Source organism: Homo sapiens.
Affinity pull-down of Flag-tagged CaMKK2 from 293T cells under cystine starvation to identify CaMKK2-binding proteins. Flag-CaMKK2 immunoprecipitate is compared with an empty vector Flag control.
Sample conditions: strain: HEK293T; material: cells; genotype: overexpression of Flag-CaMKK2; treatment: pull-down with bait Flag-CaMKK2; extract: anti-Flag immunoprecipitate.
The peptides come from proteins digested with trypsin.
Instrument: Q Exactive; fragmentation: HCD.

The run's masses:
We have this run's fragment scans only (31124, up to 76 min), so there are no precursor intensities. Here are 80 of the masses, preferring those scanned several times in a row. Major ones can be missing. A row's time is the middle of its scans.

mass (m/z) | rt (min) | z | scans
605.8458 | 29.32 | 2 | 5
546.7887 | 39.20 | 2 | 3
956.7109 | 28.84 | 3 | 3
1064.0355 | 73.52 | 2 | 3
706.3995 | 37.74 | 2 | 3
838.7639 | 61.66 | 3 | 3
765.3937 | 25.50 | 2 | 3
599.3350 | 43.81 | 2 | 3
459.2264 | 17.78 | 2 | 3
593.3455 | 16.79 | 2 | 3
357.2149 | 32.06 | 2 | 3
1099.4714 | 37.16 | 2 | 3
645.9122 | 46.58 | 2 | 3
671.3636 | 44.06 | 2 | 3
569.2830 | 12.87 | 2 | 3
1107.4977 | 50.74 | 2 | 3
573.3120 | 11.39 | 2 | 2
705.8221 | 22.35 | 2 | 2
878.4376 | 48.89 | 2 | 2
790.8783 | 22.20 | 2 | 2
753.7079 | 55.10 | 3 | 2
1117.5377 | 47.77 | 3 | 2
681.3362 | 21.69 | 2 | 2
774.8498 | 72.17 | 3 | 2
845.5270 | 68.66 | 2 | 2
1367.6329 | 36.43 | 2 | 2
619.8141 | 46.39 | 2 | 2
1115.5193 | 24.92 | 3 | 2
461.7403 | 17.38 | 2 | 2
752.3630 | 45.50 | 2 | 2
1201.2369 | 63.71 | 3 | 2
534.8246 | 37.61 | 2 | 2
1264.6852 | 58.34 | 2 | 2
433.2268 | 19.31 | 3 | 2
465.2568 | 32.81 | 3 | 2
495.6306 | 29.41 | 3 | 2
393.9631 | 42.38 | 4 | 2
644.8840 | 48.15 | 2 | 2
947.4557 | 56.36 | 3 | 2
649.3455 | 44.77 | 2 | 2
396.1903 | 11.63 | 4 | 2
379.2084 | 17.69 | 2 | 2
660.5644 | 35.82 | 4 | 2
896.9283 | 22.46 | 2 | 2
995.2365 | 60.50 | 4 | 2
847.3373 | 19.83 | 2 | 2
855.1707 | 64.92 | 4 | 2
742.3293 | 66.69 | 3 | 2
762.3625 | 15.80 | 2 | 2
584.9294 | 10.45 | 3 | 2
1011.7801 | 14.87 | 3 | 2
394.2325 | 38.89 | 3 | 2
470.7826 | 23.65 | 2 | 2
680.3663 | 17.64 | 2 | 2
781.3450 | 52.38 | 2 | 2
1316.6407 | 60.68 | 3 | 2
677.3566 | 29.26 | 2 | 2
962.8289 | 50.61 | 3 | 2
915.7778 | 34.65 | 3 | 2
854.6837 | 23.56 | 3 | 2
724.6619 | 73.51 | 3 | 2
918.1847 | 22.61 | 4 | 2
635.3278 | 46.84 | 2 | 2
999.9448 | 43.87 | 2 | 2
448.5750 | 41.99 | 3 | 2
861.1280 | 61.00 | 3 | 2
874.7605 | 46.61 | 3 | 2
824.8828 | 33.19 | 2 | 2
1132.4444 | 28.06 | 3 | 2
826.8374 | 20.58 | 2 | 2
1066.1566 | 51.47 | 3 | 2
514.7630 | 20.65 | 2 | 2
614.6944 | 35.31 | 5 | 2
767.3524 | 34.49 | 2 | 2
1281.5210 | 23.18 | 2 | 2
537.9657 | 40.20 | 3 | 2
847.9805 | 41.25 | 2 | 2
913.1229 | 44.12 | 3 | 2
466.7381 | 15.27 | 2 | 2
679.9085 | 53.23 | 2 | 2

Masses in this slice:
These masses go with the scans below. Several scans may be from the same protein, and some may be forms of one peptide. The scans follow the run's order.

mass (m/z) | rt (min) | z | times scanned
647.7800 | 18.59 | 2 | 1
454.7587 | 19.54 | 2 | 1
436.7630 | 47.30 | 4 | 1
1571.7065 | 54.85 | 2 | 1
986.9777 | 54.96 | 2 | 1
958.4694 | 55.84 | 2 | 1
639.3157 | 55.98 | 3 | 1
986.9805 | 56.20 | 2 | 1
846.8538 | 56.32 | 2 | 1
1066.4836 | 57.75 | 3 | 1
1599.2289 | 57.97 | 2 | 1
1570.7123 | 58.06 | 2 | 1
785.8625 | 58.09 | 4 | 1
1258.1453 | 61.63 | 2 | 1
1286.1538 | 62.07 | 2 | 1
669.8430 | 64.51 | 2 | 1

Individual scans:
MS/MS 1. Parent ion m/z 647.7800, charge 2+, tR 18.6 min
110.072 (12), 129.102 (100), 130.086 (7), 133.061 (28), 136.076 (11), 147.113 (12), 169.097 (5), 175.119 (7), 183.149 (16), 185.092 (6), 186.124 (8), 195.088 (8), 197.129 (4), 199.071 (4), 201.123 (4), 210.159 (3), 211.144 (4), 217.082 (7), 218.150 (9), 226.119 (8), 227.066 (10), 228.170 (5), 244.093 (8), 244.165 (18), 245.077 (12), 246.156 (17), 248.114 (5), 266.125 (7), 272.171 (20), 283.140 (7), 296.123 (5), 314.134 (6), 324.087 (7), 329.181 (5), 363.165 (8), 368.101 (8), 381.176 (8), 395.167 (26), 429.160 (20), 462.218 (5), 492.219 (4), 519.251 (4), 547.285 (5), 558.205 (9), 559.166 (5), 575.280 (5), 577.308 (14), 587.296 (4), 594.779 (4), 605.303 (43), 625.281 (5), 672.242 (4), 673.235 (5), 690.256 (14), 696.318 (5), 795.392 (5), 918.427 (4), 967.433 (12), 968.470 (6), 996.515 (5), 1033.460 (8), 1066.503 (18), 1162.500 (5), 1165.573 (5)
Top candidate: HGAEPLPSEDEN
Confidence in the match: 0.99
Protein: Calcium/calmodulin-dependent protein kinase kinase 2 (CAMKK2, Q96RR4)
Interpreted peaks: y1 133.061, y6 690.256, b2 195.088, b3 266.125, b4 395.167, b5 492.219, b6 605.303, b9 918.427, b10 1033.460, b11 1162.500, y2-H2O 244.093, y2-NH3 245.077, y6-H2O 672.242, y6-NH3 673.235, b3-H2O 248.114, b6-H2O 587.296, a6 577.308, PSE-H2O internal 296.123, PSE internal 314.134, PSED internal 429.160, PSEDE internal 558.205, imm H 110.072

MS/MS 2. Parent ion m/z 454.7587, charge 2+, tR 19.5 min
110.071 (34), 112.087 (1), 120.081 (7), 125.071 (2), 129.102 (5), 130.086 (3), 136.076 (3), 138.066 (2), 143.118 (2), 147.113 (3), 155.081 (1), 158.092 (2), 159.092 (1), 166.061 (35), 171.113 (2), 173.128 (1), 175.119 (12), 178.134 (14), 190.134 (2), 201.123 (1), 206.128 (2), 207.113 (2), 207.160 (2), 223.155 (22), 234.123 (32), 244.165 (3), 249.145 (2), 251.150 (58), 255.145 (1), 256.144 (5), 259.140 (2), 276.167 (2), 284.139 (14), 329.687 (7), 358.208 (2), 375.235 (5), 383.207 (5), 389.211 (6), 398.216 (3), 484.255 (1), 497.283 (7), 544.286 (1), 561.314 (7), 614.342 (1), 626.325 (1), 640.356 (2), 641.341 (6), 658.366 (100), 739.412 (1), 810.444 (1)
Top candidate: LHPWVTR
Confidence in the match: 0.99
Protein: Calcium/calmodulin-dependent protein kinase kinase 2 (CAMKK2, Q96RR4)
Interpreted peaks: y1 175.119, y2 276.167, y3 375.235, y4 561.314, y5 658.366, y5++ 329.687, y6++ 398.216, b2 251.150, y1-NH3 158.092, y2-NH3 259.140, y3-NH3 358.208, y4-NH3 544.286, y5-H2O 640.356, y5-NH3 641.341, y6-H2O++ 389.211, a2 223.155, VT-CO internal 173.128, VT internal 201.123, PW-CO internal 256.144, PW internal 284.139, PWV internal 383.207, PWVT internal 484.255, imm H 110.071, imm R-NH3 112.087, imm W 159.092
Probable co-eluting peptide: VAIEPGAPR (2+, m/z 455.26): b2 171.113, y5 497.283, y6 626.325, y7 739.412, y8 810.444

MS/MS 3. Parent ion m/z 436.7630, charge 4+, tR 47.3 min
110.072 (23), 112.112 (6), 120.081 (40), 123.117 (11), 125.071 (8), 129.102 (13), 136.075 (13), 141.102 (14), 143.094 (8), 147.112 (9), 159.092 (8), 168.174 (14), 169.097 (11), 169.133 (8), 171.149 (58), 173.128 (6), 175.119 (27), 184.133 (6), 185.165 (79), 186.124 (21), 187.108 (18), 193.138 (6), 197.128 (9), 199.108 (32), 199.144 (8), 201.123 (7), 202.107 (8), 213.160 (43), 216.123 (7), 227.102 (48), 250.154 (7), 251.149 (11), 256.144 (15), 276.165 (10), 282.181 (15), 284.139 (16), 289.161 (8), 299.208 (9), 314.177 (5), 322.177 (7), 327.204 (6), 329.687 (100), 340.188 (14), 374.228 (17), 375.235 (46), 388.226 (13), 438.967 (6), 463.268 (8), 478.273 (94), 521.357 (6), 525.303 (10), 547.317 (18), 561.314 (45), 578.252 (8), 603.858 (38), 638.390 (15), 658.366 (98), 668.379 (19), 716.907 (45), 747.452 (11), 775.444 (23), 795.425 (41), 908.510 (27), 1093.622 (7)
Relative to scan 2, this peptide measures about 835.52 Da heavier. Shared peaks include that scan's y1, y2, y3, y4, y5 and y5++.
Top candidate: IVVPEIK[Carbamidomethyl]LHPWVTR
Confidence in the match: 0.90
Protein: Calcium/calmodulin-dependent protein kinase kinase 2 (CAMKK2, Q96RR4)
Interpreted peaks: y1 175.119, y2 276.165, y3 375.235, y4 561.314, y5 658.366, y5++ 329.687, y6 795.425, y7 908.510, y8 1093.622, y8++ 547.317, y9++ 603.858, y10++ 668.379, y11++ 716.907, y11+++ 478.273, b2 213.160, a2 185.165, VP-CO internal 169.133, VV-CO internal 171.149, VT-CO internal 173.128, VP internal 197.128, PE-CO internal 199.108, VV internal 199.144, VT internal 201.123, PE internal 227.102, LH internal 251.149, PW-CO internal 256.144, PW internal 284.139, IK[Carbamidomethyl] internal 299.208, PEI-H2O internal 322.177, PEI internal 340.188, PEIK[Carbamidomethyl] internal 525.303, PEIK[Carbamidomethyl]L internal 638.390, PEIK[Carbamidomethyl]LH internal 775.444, imm H 110.072, imm W 159.092

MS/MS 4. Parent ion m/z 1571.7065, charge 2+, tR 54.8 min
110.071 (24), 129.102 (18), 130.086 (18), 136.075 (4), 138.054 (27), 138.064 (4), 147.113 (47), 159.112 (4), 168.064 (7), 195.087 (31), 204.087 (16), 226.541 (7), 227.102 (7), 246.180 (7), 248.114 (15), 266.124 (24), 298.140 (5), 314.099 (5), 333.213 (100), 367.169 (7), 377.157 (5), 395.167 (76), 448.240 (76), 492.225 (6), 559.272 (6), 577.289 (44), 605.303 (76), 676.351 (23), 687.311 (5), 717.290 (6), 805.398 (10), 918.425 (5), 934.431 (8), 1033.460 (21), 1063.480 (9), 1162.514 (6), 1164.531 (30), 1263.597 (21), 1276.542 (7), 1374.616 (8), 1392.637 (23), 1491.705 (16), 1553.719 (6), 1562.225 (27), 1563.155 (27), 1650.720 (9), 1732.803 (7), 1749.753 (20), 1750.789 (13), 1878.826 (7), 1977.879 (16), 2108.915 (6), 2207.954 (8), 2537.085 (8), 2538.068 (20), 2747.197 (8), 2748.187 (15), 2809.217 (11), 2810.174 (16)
Top candidate: HGAEPLPSEDENC[Carbamidomethyl]TLVEVTEEEVEN[Deamidated]SVK at M+1
Confidence in the match: 0.90
Protein: Calcium/calmodulin-dependent protein kinase kinase 2 (CAMKK2, Q96RR4)
Interpreted peaks: y1 147.113, y2 246.180, y3 333.213, y4 448.240, y5 577.289, y6 676.351, y7 805.398, y8 934.431, y9 1063.480, y10 1164.531, y11 1263.597, y12 1392.637, y13 1491.705, y18 2108.915, y22 2537.085, y24 2747.197, b2 195.087, b3 266.124, b4 395.167, b5 492.225, b6 605.303, b9 918.425, b10 1033.460, b11 1162.514, b12 1276.542, b15 1650.720, b16 1749.753, b17 1878.826, b18 1977.879, b20 2207.954, b25 2809.217, y1-H2O 129.102, y1-NH3 130.086, y5-H2O 559.272, y12-H2O 1374.616, b3-H2O 248.114, b4-H2O 377.157, a4 367.169, precursor-H2O++ 1562.225, EP internal 227.102, AEP internal 298.140, imm H 110.071, y22 13C 2538.068, y24 13C 2748.187

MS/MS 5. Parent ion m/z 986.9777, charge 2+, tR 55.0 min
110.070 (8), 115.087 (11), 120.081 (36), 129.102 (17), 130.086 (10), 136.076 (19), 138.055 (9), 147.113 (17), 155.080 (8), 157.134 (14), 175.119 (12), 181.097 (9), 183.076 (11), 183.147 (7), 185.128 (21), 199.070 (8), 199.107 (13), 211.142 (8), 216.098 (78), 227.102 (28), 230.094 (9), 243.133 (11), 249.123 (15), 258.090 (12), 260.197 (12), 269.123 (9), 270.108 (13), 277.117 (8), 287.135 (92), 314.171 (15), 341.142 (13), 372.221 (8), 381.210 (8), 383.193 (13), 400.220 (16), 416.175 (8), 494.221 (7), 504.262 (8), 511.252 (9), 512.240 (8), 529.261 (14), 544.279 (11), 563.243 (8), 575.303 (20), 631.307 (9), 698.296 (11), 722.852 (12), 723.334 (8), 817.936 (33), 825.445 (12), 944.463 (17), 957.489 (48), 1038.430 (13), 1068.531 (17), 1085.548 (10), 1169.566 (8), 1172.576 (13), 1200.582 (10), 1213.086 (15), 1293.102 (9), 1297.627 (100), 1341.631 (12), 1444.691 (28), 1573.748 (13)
Top candidate: SQALEFPDQPD[Carbamidomethyl]IAEDLK
Confidence in the match: 0.70
Protein: Calcium/calmodulin-dependent protein kinase kinase 2 (CAMKK2, Q96RR4), if the peptide is right
Interpreted peaks: y1 147.113, y2 260.197, y4 504.262, y5 575.303, y8 957.489, y9 1085.548, y10 1200.582, y11 1297.627, y12 1444.691, y12++ 722.852, y13 1573.748, b2 216.098, b3 287.135, b4 400.220, b5 529.261, y1-H2O 129.102, y1-NH3 130.086, y9-NH3 1068.531, b2-NH3 199.070, b3-H2O 269.123, b3-NH3 270.108, b4-NH3 383.193, b5-H2O 511.252, b5-NH3 512.240, AL-CO internal 157.134, AL internal 185.128, LE internal 243.133, EF-CO internal 249.123, EF internal 277.117, ALE internal 314.171, PD[Carbamidomethyl]IAED internal 698.296, PDQPD[Carbamidomethyl]I internal 723.334, imm F 120.081

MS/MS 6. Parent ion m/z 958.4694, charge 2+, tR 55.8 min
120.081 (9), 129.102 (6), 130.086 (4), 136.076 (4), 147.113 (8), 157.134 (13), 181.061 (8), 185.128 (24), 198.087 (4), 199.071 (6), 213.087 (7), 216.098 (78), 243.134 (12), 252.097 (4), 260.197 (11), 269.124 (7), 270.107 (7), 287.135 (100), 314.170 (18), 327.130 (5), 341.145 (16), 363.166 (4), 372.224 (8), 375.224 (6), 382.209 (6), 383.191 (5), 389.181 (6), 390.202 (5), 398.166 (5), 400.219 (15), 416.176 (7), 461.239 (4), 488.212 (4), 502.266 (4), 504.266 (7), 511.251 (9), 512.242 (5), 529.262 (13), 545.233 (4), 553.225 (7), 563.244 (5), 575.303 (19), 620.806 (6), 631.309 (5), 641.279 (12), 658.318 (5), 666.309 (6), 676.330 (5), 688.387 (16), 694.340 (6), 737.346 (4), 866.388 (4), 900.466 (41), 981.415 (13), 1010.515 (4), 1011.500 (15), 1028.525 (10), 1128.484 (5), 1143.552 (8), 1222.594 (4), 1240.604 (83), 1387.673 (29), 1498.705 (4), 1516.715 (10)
Top candidate: SQALEFPDQPDIAEDLK
Confidence in the match: 0.99
Protein: Calcium/calmodulin-dependent protein kinase kinase 2 (CAMKK2, Q96RR4)
Interpreted peaks: y1 147.113, y2 260.197, y3 375.224, y4 504.266, y5 575.303, y6 688.387, y8 900.466, y9 1028.525, y10 1143.552, y11 1240.604, y11++ 620.806, y12 1387.673, y12++ 694.340, y13 1516.715, b2 216.098, b3 287.135, b4 400.219, b5 529.262, b6 676.330, y1-H2O 129.102, y1-NH3 130.086, y9-H2O 1010.515, y9-NH3 1011.500, y11-H2O 1222.594, y13-H2O 1498.705, b2-H2O 198.087, b2-NH3 199.071, b3-H2O 269.124, b3-NH3 270.107, b4-H2O 382.209, b4-NH3 383.191, b5-H2O 511.251, b6-H2O 658.318, a4 372.224, AL-CO internal 157.134, AL internal 185.128, PD internal 213.087, LE internal 243.134, ALE internal 314.170, PDQ internal 341.145, LEF internal 390.202, ALEF internal 461.239, FPDQ internal 488.212, PDQPD internal 553.225, PDIAED internal 641.279, PDQPDI internal 666.309, imm F 120.081

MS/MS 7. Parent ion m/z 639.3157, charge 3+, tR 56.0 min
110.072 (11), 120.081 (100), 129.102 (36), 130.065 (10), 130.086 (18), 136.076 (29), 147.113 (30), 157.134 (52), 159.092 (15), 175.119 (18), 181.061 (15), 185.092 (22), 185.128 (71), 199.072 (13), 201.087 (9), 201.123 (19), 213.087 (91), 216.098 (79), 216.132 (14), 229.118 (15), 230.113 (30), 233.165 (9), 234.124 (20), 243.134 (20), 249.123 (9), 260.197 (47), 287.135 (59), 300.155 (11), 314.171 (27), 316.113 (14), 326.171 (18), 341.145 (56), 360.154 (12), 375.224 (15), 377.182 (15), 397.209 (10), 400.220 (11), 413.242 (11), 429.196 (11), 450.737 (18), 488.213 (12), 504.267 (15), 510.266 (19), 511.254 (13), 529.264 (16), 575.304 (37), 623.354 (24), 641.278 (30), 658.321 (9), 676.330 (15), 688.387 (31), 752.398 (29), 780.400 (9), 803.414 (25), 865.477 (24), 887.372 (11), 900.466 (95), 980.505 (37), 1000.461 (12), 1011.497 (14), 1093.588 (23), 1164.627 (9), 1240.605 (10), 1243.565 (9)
The same neutral mass as scan 6, in a different charge state and at about the same time. Recurring here: that scan's y1, y2, y3, y4, y5, y6, y8 and y11.
Top candidate: SQALEFPDQPDIAEDLK
Confidence in the match: 0.99
Protein: Calcium/calmodulin-dependent protein kinase kinase 2 (CAMKK2, Q96RR4)
Interpreted peaks: y1 147.113, y2 260.197, y3 375.224, y4 504.267, y5 575.304, y6 688.387, y7 803.414, y8 900.466, y8++ 450.737, y11 1240.605, b2 216.098, b3 287.135, b4 400.220, b5 529.264, b6 676.330, y1-H2O 129.102, y1-NH3 130.086, y9-NH3 1011.497, b2-NH3 199.072, b5-H2O 511.254, b6-H2O 658.321, AL-CO internal 157.134, PD-CO internal 185.092, AL internal 185.128, AE internal 201.087, DI-CO internal 201.123, PD internal 213.087, DI internal 229.118, LE internal 243.134, DIA internal 300.155, ALE internal 314.171, AED internal 316.113, PDI internal 326.171, PDQ internal 341.145, FPD internal 360.154, PDIA internal 397.209, DIAE internal 429.196, FPDQ internal 488.213, PDIAED internal 641.278, imm F 120.081

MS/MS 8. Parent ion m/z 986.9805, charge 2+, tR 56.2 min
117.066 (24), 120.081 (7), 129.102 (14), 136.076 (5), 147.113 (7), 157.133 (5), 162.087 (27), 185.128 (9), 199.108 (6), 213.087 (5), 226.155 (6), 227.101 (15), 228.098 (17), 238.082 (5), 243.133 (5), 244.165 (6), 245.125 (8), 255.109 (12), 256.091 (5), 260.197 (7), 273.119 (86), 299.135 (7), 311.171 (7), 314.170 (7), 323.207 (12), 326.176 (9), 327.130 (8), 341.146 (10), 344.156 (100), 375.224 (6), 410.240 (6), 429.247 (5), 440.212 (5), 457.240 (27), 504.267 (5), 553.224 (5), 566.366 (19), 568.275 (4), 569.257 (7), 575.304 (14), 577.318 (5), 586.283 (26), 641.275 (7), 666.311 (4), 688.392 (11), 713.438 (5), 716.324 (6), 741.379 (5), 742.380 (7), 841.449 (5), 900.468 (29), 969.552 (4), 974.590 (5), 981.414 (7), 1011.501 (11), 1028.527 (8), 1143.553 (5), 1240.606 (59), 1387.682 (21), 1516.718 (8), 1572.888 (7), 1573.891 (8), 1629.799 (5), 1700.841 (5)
Top candidate: [Carbamidomethyl]-SQALEFPDQPDIAEDLK
Confidence in the match: 0.30
Protein: Calcium/calmodulin-dependent protein kinase kinase 2 (CAMKK2, Q96RR4), if the peptide is right
Interpreted peaks: y1 147.113, y2 260.197, y3 375.224, y4 504.267, y5 575.304, y6 688.392, y8 900.468, y9 1028.527, y10 1143.553, y11 1240.606, y12 1387.682, y13 1516.718, y14 1629.799, y15 1700.841, b2 273.119, b3 344.156, b4 457.240, b5 586.283, y1-H2O 129.102, y9-NH3 1011.501, b2-H2O 255.109, b2-NH3 256.091, b3-NH3 327.130, b4-NH3 440.212, b5-H2O 568.275, b5-NH3 569.257, b6-NH3 716.324, a1 117.066, a2 245.125, a4 429.247, AL-CO internal 157.133, AL internal 185.128, PD internal 213.087, LE internal 243.133, ALE internal 314.170, PDQ internal 341.146, PDQPD internal 553.224, PDIAED internal 641.275, PDQPDI internal 666.311, imm F 120.081

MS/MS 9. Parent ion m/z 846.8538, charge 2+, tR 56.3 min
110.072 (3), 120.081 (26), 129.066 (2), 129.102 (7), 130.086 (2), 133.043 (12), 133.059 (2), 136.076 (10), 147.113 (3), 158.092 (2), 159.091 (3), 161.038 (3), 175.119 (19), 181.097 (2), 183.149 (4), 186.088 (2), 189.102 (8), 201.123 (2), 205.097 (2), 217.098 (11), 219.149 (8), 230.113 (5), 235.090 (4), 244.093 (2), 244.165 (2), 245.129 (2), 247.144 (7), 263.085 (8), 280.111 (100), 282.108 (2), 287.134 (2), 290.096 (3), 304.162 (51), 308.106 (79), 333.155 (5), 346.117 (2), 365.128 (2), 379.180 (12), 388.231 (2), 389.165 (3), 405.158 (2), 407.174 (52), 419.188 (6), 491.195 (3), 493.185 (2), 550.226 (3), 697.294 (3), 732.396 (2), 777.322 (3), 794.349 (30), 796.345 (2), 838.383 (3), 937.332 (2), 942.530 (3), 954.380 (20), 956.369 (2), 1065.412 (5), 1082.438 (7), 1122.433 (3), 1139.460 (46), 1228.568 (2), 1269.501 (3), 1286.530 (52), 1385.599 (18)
Top candidate: C[Carbamidomethyl]FVFGQC[Carbamidomethyl]PFMDER
Confidence in the match: 0.99
Protein: Calcium/calmodulin-dependent protein kinase kinase 2 (CAMKK2, Q96RR4)
Interpreted peaks: y1 175.119, y2 304.162, y3 419.188, y4 550.226, y5 697.294, y6 794.349, y7 954.380, y8 1082.438, y9 1139.460, y10 1286.530, y11 1385.599, b2 308.106, b3 407.174, y1-NH3 158.092, y2-NH3 287.134, y6-NH3 777.322, y8-NH3 1065.412, y9-NH3 1122.433, y10-NH3 1269.501, b2-H2O 290.096, b3-H2O 389.165, a1 133.043, a2 280.111, a3 379.180, GQ internal 186.088, FG internal 205.097, FV-CO internal 219.149, PF internal 245.129, FV internal 247.144, FGQ internal 333.155, GQC[Carbamidomethyl] internal 346.117, C[Carbamidomethyl]PF internal 405.158, PFMD internal 491.195, FGQC[Carbamidomethyl] internal 493.185, imm F 120.081

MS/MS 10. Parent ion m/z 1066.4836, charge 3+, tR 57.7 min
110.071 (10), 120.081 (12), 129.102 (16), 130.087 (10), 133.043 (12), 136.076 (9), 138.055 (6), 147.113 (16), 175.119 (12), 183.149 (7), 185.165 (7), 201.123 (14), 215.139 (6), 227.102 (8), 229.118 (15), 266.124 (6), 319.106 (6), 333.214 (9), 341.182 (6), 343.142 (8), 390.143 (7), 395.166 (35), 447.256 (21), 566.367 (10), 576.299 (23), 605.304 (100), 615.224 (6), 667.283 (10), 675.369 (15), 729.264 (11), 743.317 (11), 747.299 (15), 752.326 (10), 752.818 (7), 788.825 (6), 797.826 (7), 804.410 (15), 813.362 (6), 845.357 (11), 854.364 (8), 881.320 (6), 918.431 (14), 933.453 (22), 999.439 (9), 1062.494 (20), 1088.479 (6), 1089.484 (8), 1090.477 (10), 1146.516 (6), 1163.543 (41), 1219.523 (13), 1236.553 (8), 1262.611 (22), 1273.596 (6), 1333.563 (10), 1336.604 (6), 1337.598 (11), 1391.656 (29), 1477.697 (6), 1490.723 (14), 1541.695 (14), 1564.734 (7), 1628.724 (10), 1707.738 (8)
Relative to scan 1, this peptide measures about 1902.88 Da heavier. The peaks in common include scan 1's b3, b4, b6 and b9.
Top candidate: HGAEPLPSED[Carbamidomethyl]ENC[Carbamidomethyl]TLVEVTEEEVENSVK
Confidence in the match: 0.85
Protein: Calcium/calmodulin-dependent protein kinase kinase 2 (CAMKK2, Q96RR4)
Interpreted peaks: y1 147.113, y3 333.214, y4 447.256, y5 576.299, y6 675.369, y7 804.410, y8 933.453, y9 1062.494, y10 1163.543, y11 1262.611, y12 1391.656, y13 1490.723, b3 266.124, b4 395.166, b6 605.304, b9 918.431, b10 1090.477, b11 1219.523, b12 1333.563, b12++ 667.283, b13++ 747.299, b14++ 797.826, b15 1707.738, b15++ 854.364, y1-H2O 129.102, y1-NH3 130.087, y10-NH3 1146.516, b14-H2O++ 788.825, b15-H2O++ 845.357, VT internal 201.123, TL internal 215.139, EP internal 227.102, VE internal 229.118, PSED[Carbamidomethyl]E internal 615.224, PSED[Carbamidomethyl]EN internal 729.264, imm H 110.071, imm C(cam) 133.043

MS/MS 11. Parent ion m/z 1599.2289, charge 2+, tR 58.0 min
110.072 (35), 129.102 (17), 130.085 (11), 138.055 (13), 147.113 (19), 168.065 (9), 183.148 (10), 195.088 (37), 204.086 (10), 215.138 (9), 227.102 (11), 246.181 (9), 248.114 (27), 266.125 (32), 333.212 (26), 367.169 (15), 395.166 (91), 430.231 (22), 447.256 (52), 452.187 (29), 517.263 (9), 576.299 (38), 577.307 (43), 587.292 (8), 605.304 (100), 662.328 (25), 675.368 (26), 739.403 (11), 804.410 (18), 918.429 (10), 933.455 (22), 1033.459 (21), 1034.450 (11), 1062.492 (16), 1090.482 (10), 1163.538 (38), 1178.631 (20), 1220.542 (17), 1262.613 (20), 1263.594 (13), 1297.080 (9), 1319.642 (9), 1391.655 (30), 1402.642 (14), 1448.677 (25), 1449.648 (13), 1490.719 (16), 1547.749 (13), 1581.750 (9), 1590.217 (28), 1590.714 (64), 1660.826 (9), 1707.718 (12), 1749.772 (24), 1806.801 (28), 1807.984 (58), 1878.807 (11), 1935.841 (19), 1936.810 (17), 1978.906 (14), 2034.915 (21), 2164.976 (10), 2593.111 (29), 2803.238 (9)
Top candidate: HGAEPLPSEDE[Carbamidomethyl]NC[Carbamidomethyl]TLVEVTEEEVENSVK
Confidence in the match: 0.40
Not ruled out: HGAEPLPSEDENC[Carbamidomethyl]TLVE[Carbamidomethyl]VTEEEVENSVK, 0.15; HGAEPLPSED[Carbamidomethyl]ENC[Carbamidomethyl]TLVEVTEEEVENSVK, 0.10
The peaks do not settle the modification site.
Protein: Calcium/calmodulin-dependent protein kinase kinase 2 (CAMKK2, Q96RR4), if the peptide is right
Interpreted peaks (best match): y1 147.113, y2 246.181, y3 333.212, y4 447.256, y5 576.299, y6 675.368, y7 804.410, y8 933.455, y9 1062.492, y10 1163.538, y11 1262.613, y12 1391.655, y13 1490.719, y17 1978.906, y18 2164.976, y22++ 1297.080, b2 195.088, b3 266.125, b4 395.166, b6 605.304, b9 918.429, b10 1033.459, b15 1707.718, b16 1806.801, b17 1935.841, b18 2034.915, y1-H2O 129.102, y1-NH3 130.085, y4-NH3 430.231, b3-H2O 248.114, b6-H2O 587.292, a4 367.169, a6 577.307, precursor-H2O++ 1590.217, precursor-NH3++ 1590.714, TL internal 215.138, EP internal 227.102, imm H 110.072

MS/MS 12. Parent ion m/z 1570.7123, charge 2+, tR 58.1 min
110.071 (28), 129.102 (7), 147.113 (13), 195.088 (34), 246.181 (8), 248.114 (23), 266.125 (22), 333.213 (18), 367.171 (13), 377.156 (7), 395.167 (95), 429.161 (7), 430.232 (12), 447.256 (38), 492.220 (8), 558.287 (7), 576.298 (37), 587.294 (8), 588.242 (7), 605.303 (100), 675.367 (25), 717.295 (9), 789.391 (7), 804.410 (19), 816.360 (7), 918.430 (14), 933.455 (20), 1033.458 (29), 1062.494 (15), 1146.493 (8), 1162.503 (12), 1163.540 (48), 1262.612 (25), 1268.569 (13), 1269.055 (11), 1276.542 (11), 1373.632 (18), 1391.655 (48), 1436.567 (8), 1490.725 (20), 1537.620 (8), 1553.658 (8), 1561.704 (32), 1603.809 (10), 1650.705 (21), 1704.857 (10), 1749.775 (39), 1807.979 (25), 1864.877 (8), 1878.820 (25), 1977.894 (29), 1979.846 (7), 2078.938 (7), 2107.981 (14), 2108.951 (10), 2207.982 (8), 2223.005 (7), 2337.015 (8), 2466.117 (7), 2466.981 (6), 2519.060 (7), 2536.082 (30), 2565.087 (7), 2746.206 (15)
Against scan 10, the neutral mass is about 57.02 Da lighter. Shared peaks include that scan's y6, y7, y8, y9, y10, y11, y12 and y13. Moved by the same mass: scan 10's b10 to 1033.458, b11 to 1162.503, b12 to 1276.542, b15 to 1650.705.
Top candidate: HGAEPLPSEDENC[Carbamidomethyl]TLVEVTEEEVENSVK
Confidence in the match: 0.99
Protein: Calcium/calmodulin-dependent protein kinase kinase 2 (CAMKK2, Q96RR4)
Interpreted peaks: y1 147.113, y2 246.181, y3 333.213, y4 447.256, y5 576.298, y6 675.367, y7 804.410, y8 933.455, y9 1062.494, y10 1163.540, y11 1262.612, y12 1391.655, y13 1490.725, y14 1603.809, y15 1704.857, y16 1864.877, y18 2107.981, y19 2223.005, y22++ 1268.569, y24++ 1373.632, b2 195.088, b3 266.125, b4 395.167, b5 492.220, b6 605.303, b8 789.391, b9 918.430, b10 1033.458, b11 1162.503, b12 1276.542, b13 1436.567, b14 1537.620, b15 1650.705, b16 1749.775, b17 1878.820, b18 1977.894, b19 2078.938, b20 2207.982, b21 2337.015, y1-H2O 129.102, y4-NH3 430.232, y5-H2O 558.287, b3-H2O 248.114, b4-H2O 377.156, b6-H2O 587.294, a4 367.171, precursor-H2O++ 1561.704, PSED internal 429.161, imm H 110.071

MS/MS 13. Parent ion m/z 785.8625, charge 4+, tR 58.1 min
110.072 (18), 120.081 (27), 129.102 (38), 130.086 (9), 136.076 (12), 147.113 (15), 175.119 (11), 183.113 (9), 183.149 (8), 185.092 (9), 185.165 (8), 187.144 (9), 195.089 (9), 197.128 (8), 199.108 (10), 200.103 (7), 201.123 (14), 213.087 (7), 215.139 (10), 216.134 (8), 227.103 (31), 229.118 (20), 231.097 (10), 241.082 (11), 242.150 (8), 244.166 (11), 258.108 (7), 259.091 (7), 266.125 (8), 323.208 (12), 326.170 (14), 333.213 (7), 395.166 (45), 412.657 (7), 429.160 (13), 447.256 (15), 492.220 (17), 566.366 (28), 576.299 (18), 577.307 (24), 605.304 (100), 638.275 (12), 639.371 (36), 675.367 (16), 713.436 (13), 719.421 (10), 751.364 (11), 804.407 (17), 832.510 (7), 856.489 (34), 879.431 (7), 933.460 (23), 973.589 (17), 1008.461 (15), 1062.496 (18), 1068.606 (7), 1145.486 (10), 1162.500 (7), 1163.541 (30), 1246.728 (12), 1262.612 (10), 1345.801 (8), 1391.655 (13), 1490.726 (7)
The same neutral mass as scan 12, at another charge and at about the same time. Recurring here: that scan's y6, y7, y8, y9, y10, y11, y12 and y13.
Top candidate: HGAEPLPSEDENC[Carbamidomethyl]TLVEVTEEEVENSVK
Confidence in the match: 0.99
Protein: Calcium/calmodulin-dependent protein kinase kinase 2 (CAMKK2, Q96RR4)
Interpreted peaks: y1 147.113, y3 333.213, y4 447.256, y5 576.299, y6 675.367, y7 804.407, y8 933.460, y9 1062.496, y10 1163.541, y11 1262.612, y12 1391.655, y13 1490.726, b2 195.089, b3 266.125, b4 395.166, b5 492.220, b6 605.304, b11 1162.500, y1-H2O 129.102, y1-NH3 130.086, a6 577.307, VT-H2O internal 183.113, PS internal 185.092, TL-CO internal 187.144, TL-H2O internal 197.128, EP-CO internal 199.108, VT internal 201.123, TE-H2O internal 213.087, TL internal 215.139, EP internal 227.103, VE internal 229.118, TE internal 231.097, EE-H2O internal 241.082, GAE internal 258.108, EE internal 259.091, PSED internal 429.160, imm H 110.072

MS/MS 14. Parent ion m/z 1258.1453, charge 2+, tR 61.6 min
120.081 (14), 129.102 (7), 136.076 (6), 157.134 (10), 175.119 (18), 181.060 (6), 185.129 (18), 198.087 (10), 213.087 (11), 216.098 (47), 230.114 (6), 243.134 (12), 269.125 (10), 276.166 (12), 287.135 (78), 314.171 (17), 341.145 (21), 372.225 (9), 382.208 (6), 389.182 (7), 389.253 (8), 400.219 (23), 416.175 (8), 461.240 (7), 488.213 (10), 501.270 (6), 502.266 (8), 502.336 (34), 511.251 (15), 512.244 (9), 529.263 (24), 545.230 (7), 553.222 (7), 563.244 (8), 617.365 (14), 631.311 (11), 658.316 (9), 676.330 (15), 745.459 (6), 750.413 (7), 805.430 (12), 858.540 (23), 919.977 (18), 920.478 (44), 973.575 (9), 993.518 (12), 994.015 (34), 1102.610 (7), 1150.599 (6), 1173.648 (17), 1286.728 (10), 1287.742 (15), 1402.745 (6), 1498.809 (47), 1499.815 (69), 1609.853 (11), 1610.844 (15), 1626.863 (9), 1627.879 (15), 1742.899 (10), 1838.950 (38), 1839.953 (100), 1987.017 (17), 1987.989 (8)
Top candidate: SQALEFPDQPDIAEDLKDLITR at M+1
Confidence in the match: 0.98
Protein: Calcium/calmodulin-dependent protein kinase kinase 2 (CAMKK2, Q96RR4)
Interpreted peaks: y1 175.119, y2 276.166, y3 389.253, y4 502.336, y5 617.365, y6 745.459, y7 858.540, y8 973.575, y9 1102.610, y10 1173.648, y11 1286.728, y13 1498.809, y14 1626.863, y16 1838.950, y16++ 919.977, y17++ 993.518, b2 216.098, b3 287.135, b4 400.219, b5 529.263, b6 676.330, y3-NH3 372.225, y14-NH3 1609.853, y14-NH3++ 805.430, b2-H2O 198.087, b3-H2O 269.125, b4-H2O 382.208, b5-H2O 511.251, b6-H2O 658.316, a5 501.270, AL-CO internal 157.134, AL internal 185.129, PD internal 213.087, LE internal 243.134, ALE internal 314.171, PDQ internal 341.145, ALEF internal 461.240, FPDQ internal 488.213, PDQPD internal 553.222, imm F 120.081, y16++ 13C 920.478, y17++ 13C 994.015, y11 13C 1287.742, y13 13C 1499.815, y14-NH3 13C 1610.844, y14 13C 1627.879, y16 13C 1839.953

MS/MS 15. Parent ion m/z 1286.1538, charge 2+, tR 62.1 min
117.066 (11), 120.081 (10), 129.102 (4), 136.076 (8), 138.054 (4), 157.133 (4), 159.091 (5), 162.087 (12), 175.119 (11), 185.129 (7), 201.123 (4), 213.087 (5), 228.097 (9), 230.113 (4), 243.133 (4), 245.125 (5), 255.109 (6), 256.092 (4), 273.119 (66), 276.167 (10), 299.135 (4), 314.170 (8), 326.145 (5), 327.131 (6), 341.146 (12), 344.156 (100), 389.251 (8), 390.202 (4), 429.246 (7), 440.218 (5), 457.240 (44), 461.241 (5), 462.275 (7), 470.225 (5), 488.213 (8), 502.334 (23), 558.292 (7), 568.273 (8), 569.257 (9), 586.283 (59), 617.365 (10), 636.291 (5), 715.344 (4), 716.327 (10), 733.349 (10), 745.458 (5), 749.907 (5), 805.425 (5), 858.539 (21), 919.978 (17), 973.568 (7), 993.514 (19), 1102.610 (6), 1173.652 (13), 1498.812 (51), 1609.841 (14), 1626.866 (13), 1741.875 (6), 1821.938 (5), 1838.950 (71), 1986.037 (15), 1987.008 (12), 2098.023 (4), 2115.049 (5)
Top candidate: [Carbamidomethyl]-SQALEFPDQPDIAEDLKDLITR
Confidence in the match: 0.70
Protein: Calcium/calmodulin-dependent protein kinase kinase 2 (CAMKK2, Q96RR4), if the peptide is right
Interpreted peaks: y1 175.119, y2 276.167, y3 389.251, y4 502.334, y5 617.365, y6 745.458, y7 858.539, y8 973.568, y9 1102.610, y10 1173.652, y13 1498.812, y13++ 749.907, y14 1626.866, y16 1838.950, y16++ 919.978, y17++ 993.514, y18 2115.049, b2 273.119, b3 344.156, b4 457.240, b5 586.283, b6 733.349, y14-NH3 1609.841, y14-NH3++ 805.425, y16-NH3 1821.938, y18-NH3 2098.023, b2-H2O 255.109, b2-NH3 256.092, b3-H2O 326.145, b3-NH3 327.131, b4-NH3 440.218, b5-H2O 568.273, b5-NH3 569.257, b6-H2O 715.344, b6-NH3 716.327, a1 117.066, a2 245.125, a4 429.246, a5 558.292, AL-CO internal 157.133, AL internal 185.129, PD internal 213.087, LE internal 243.133, ALE internal 314.170, PDQ internal 341.146, LEF internal 390.202, ALEF internal 461.241, FPDQ internal 488.213, imm F 120.081

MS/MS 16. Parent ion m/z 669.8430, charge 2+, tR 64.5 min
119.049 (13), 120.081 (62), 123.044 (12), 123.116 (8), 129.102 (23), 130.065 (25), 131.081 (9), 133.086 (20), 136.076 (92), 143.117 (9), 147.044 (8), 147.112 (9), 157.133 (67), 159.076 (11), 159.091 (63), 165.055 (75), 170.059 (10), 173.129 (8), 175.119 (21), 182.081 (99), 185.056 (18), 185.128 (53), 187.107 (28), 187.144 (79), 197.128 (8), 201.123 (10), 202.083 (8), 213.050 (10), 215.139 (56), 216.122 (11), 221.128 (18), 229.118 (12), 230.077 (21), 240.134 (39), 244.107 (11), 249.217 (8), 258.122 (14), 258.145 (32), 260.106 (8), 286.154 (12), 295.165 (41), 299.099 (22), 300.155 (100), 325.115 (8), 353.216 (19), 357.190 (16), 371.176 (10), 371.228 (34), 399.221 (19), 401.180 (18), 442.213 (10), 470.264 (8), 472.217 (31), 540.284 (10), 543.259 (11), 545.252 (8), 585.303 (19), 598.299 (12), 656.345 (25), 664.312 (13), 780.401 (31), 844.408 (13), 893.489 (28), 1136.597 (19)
Top candidate: ALDVWAMGVTLY
Confidence in the match: 0.99
Protein: Calcium/calmodulin-dependent protein kinase kinase 2 (CAMKK2, Q96RR4)
Interpreted peaks: y1 182.081, y2 295.165, b2 185.128, b3 300.155, b4 399.221, b5 585.303, b6 656.345, b8 844.408, a2 157.133, a4 371.228, GVT-H2O internal 240.134, GVT internal 258.145, AMG internal 260.106, VWA internal 357.190, DVW internal 401.180, DVWA internal 472.217, imm Y 136.076, imm W 159.091

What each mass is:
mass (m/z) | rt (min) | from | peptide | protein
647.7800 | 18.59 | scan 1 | HGAEPLPSEDEN | CAMKK2
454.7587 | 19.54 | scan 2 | LHPWVTR | CAMKK2
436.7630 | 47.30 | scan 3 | IVVPEIK[Carbamidomethyl]LHPWVTR | CAMKK2
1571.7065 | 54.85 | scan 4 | HGAEPLPSEDENC[Carbamidomethyl]TLVEVTEEEVEN[Deamidated]SVK at M+1 | CAMKK2
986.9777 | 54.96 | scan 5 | SQALEFPDQPD[Carbamidomethyl]IAEDLK (uncertain) | CAMKK2, if the peptide is right
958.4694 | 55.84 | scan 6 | SQALEFPDQPDIAEDLK | CAMKK2
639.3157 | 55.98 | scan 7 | SQALEFPDQPDIAEDLK | CAMKK2
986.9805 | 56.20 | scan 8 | [Carbamidomethyl]-SQALEFPDQPDIAEDLK (only a guess) | CAMKK2, if the peptide is right
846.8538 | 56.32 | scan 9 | C[Carbamidomethyl]FVFGQC[Carbamidomethyl]PFMDER | CAMKK2
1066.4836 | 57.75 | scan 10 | HGAEPLPSED[Carbamidomethyl]ENC[Carbamidomethyl]TLVEVTEEEVENSVK | CAMKK2
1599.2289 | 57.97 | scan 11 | HGAEPLPSEDE[Carbamidomethyl]NC[Carbamidomethyl]TLVEVTEEEVENSVK (only a guess) | CAMKK2, if the peptide is right
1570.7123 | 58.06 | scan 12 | HGAEPLPSEDENC[Carbamidomethyl]TLVEVTEEEVENSVK | CAMKK2
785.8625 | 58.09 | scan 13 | HGAEPLPSEDENC[Carbamidomethyl]TLVEVTEEEVENSVK | CAMKK2
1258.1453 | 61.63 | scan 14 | SQALEFPDQPDIAEDLKDLITR at M+1 | CAMKK2
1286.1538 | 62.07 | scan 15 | [Carbamidomethyl]-SQALEFPDQPDIAEDLKDLITR (uncertain) | CAMKK2, if the peptide is right
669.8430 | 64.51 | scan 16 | ALDVWAMGVTLY | CAMKK2

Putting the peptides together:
- Scans 1, 2, 3, 4, 6, 7, 9, 10, 12, 13, 14 and 16: 8 peptides of Calcium/calmodulin-dependent protein kinase kinase 2 (CAMKK2, Q96RR4). These scans cover residues 370-394, 404-425 and 435-476 of its 588 residues. Scans 5, 8, 11 and 15 may belong here too.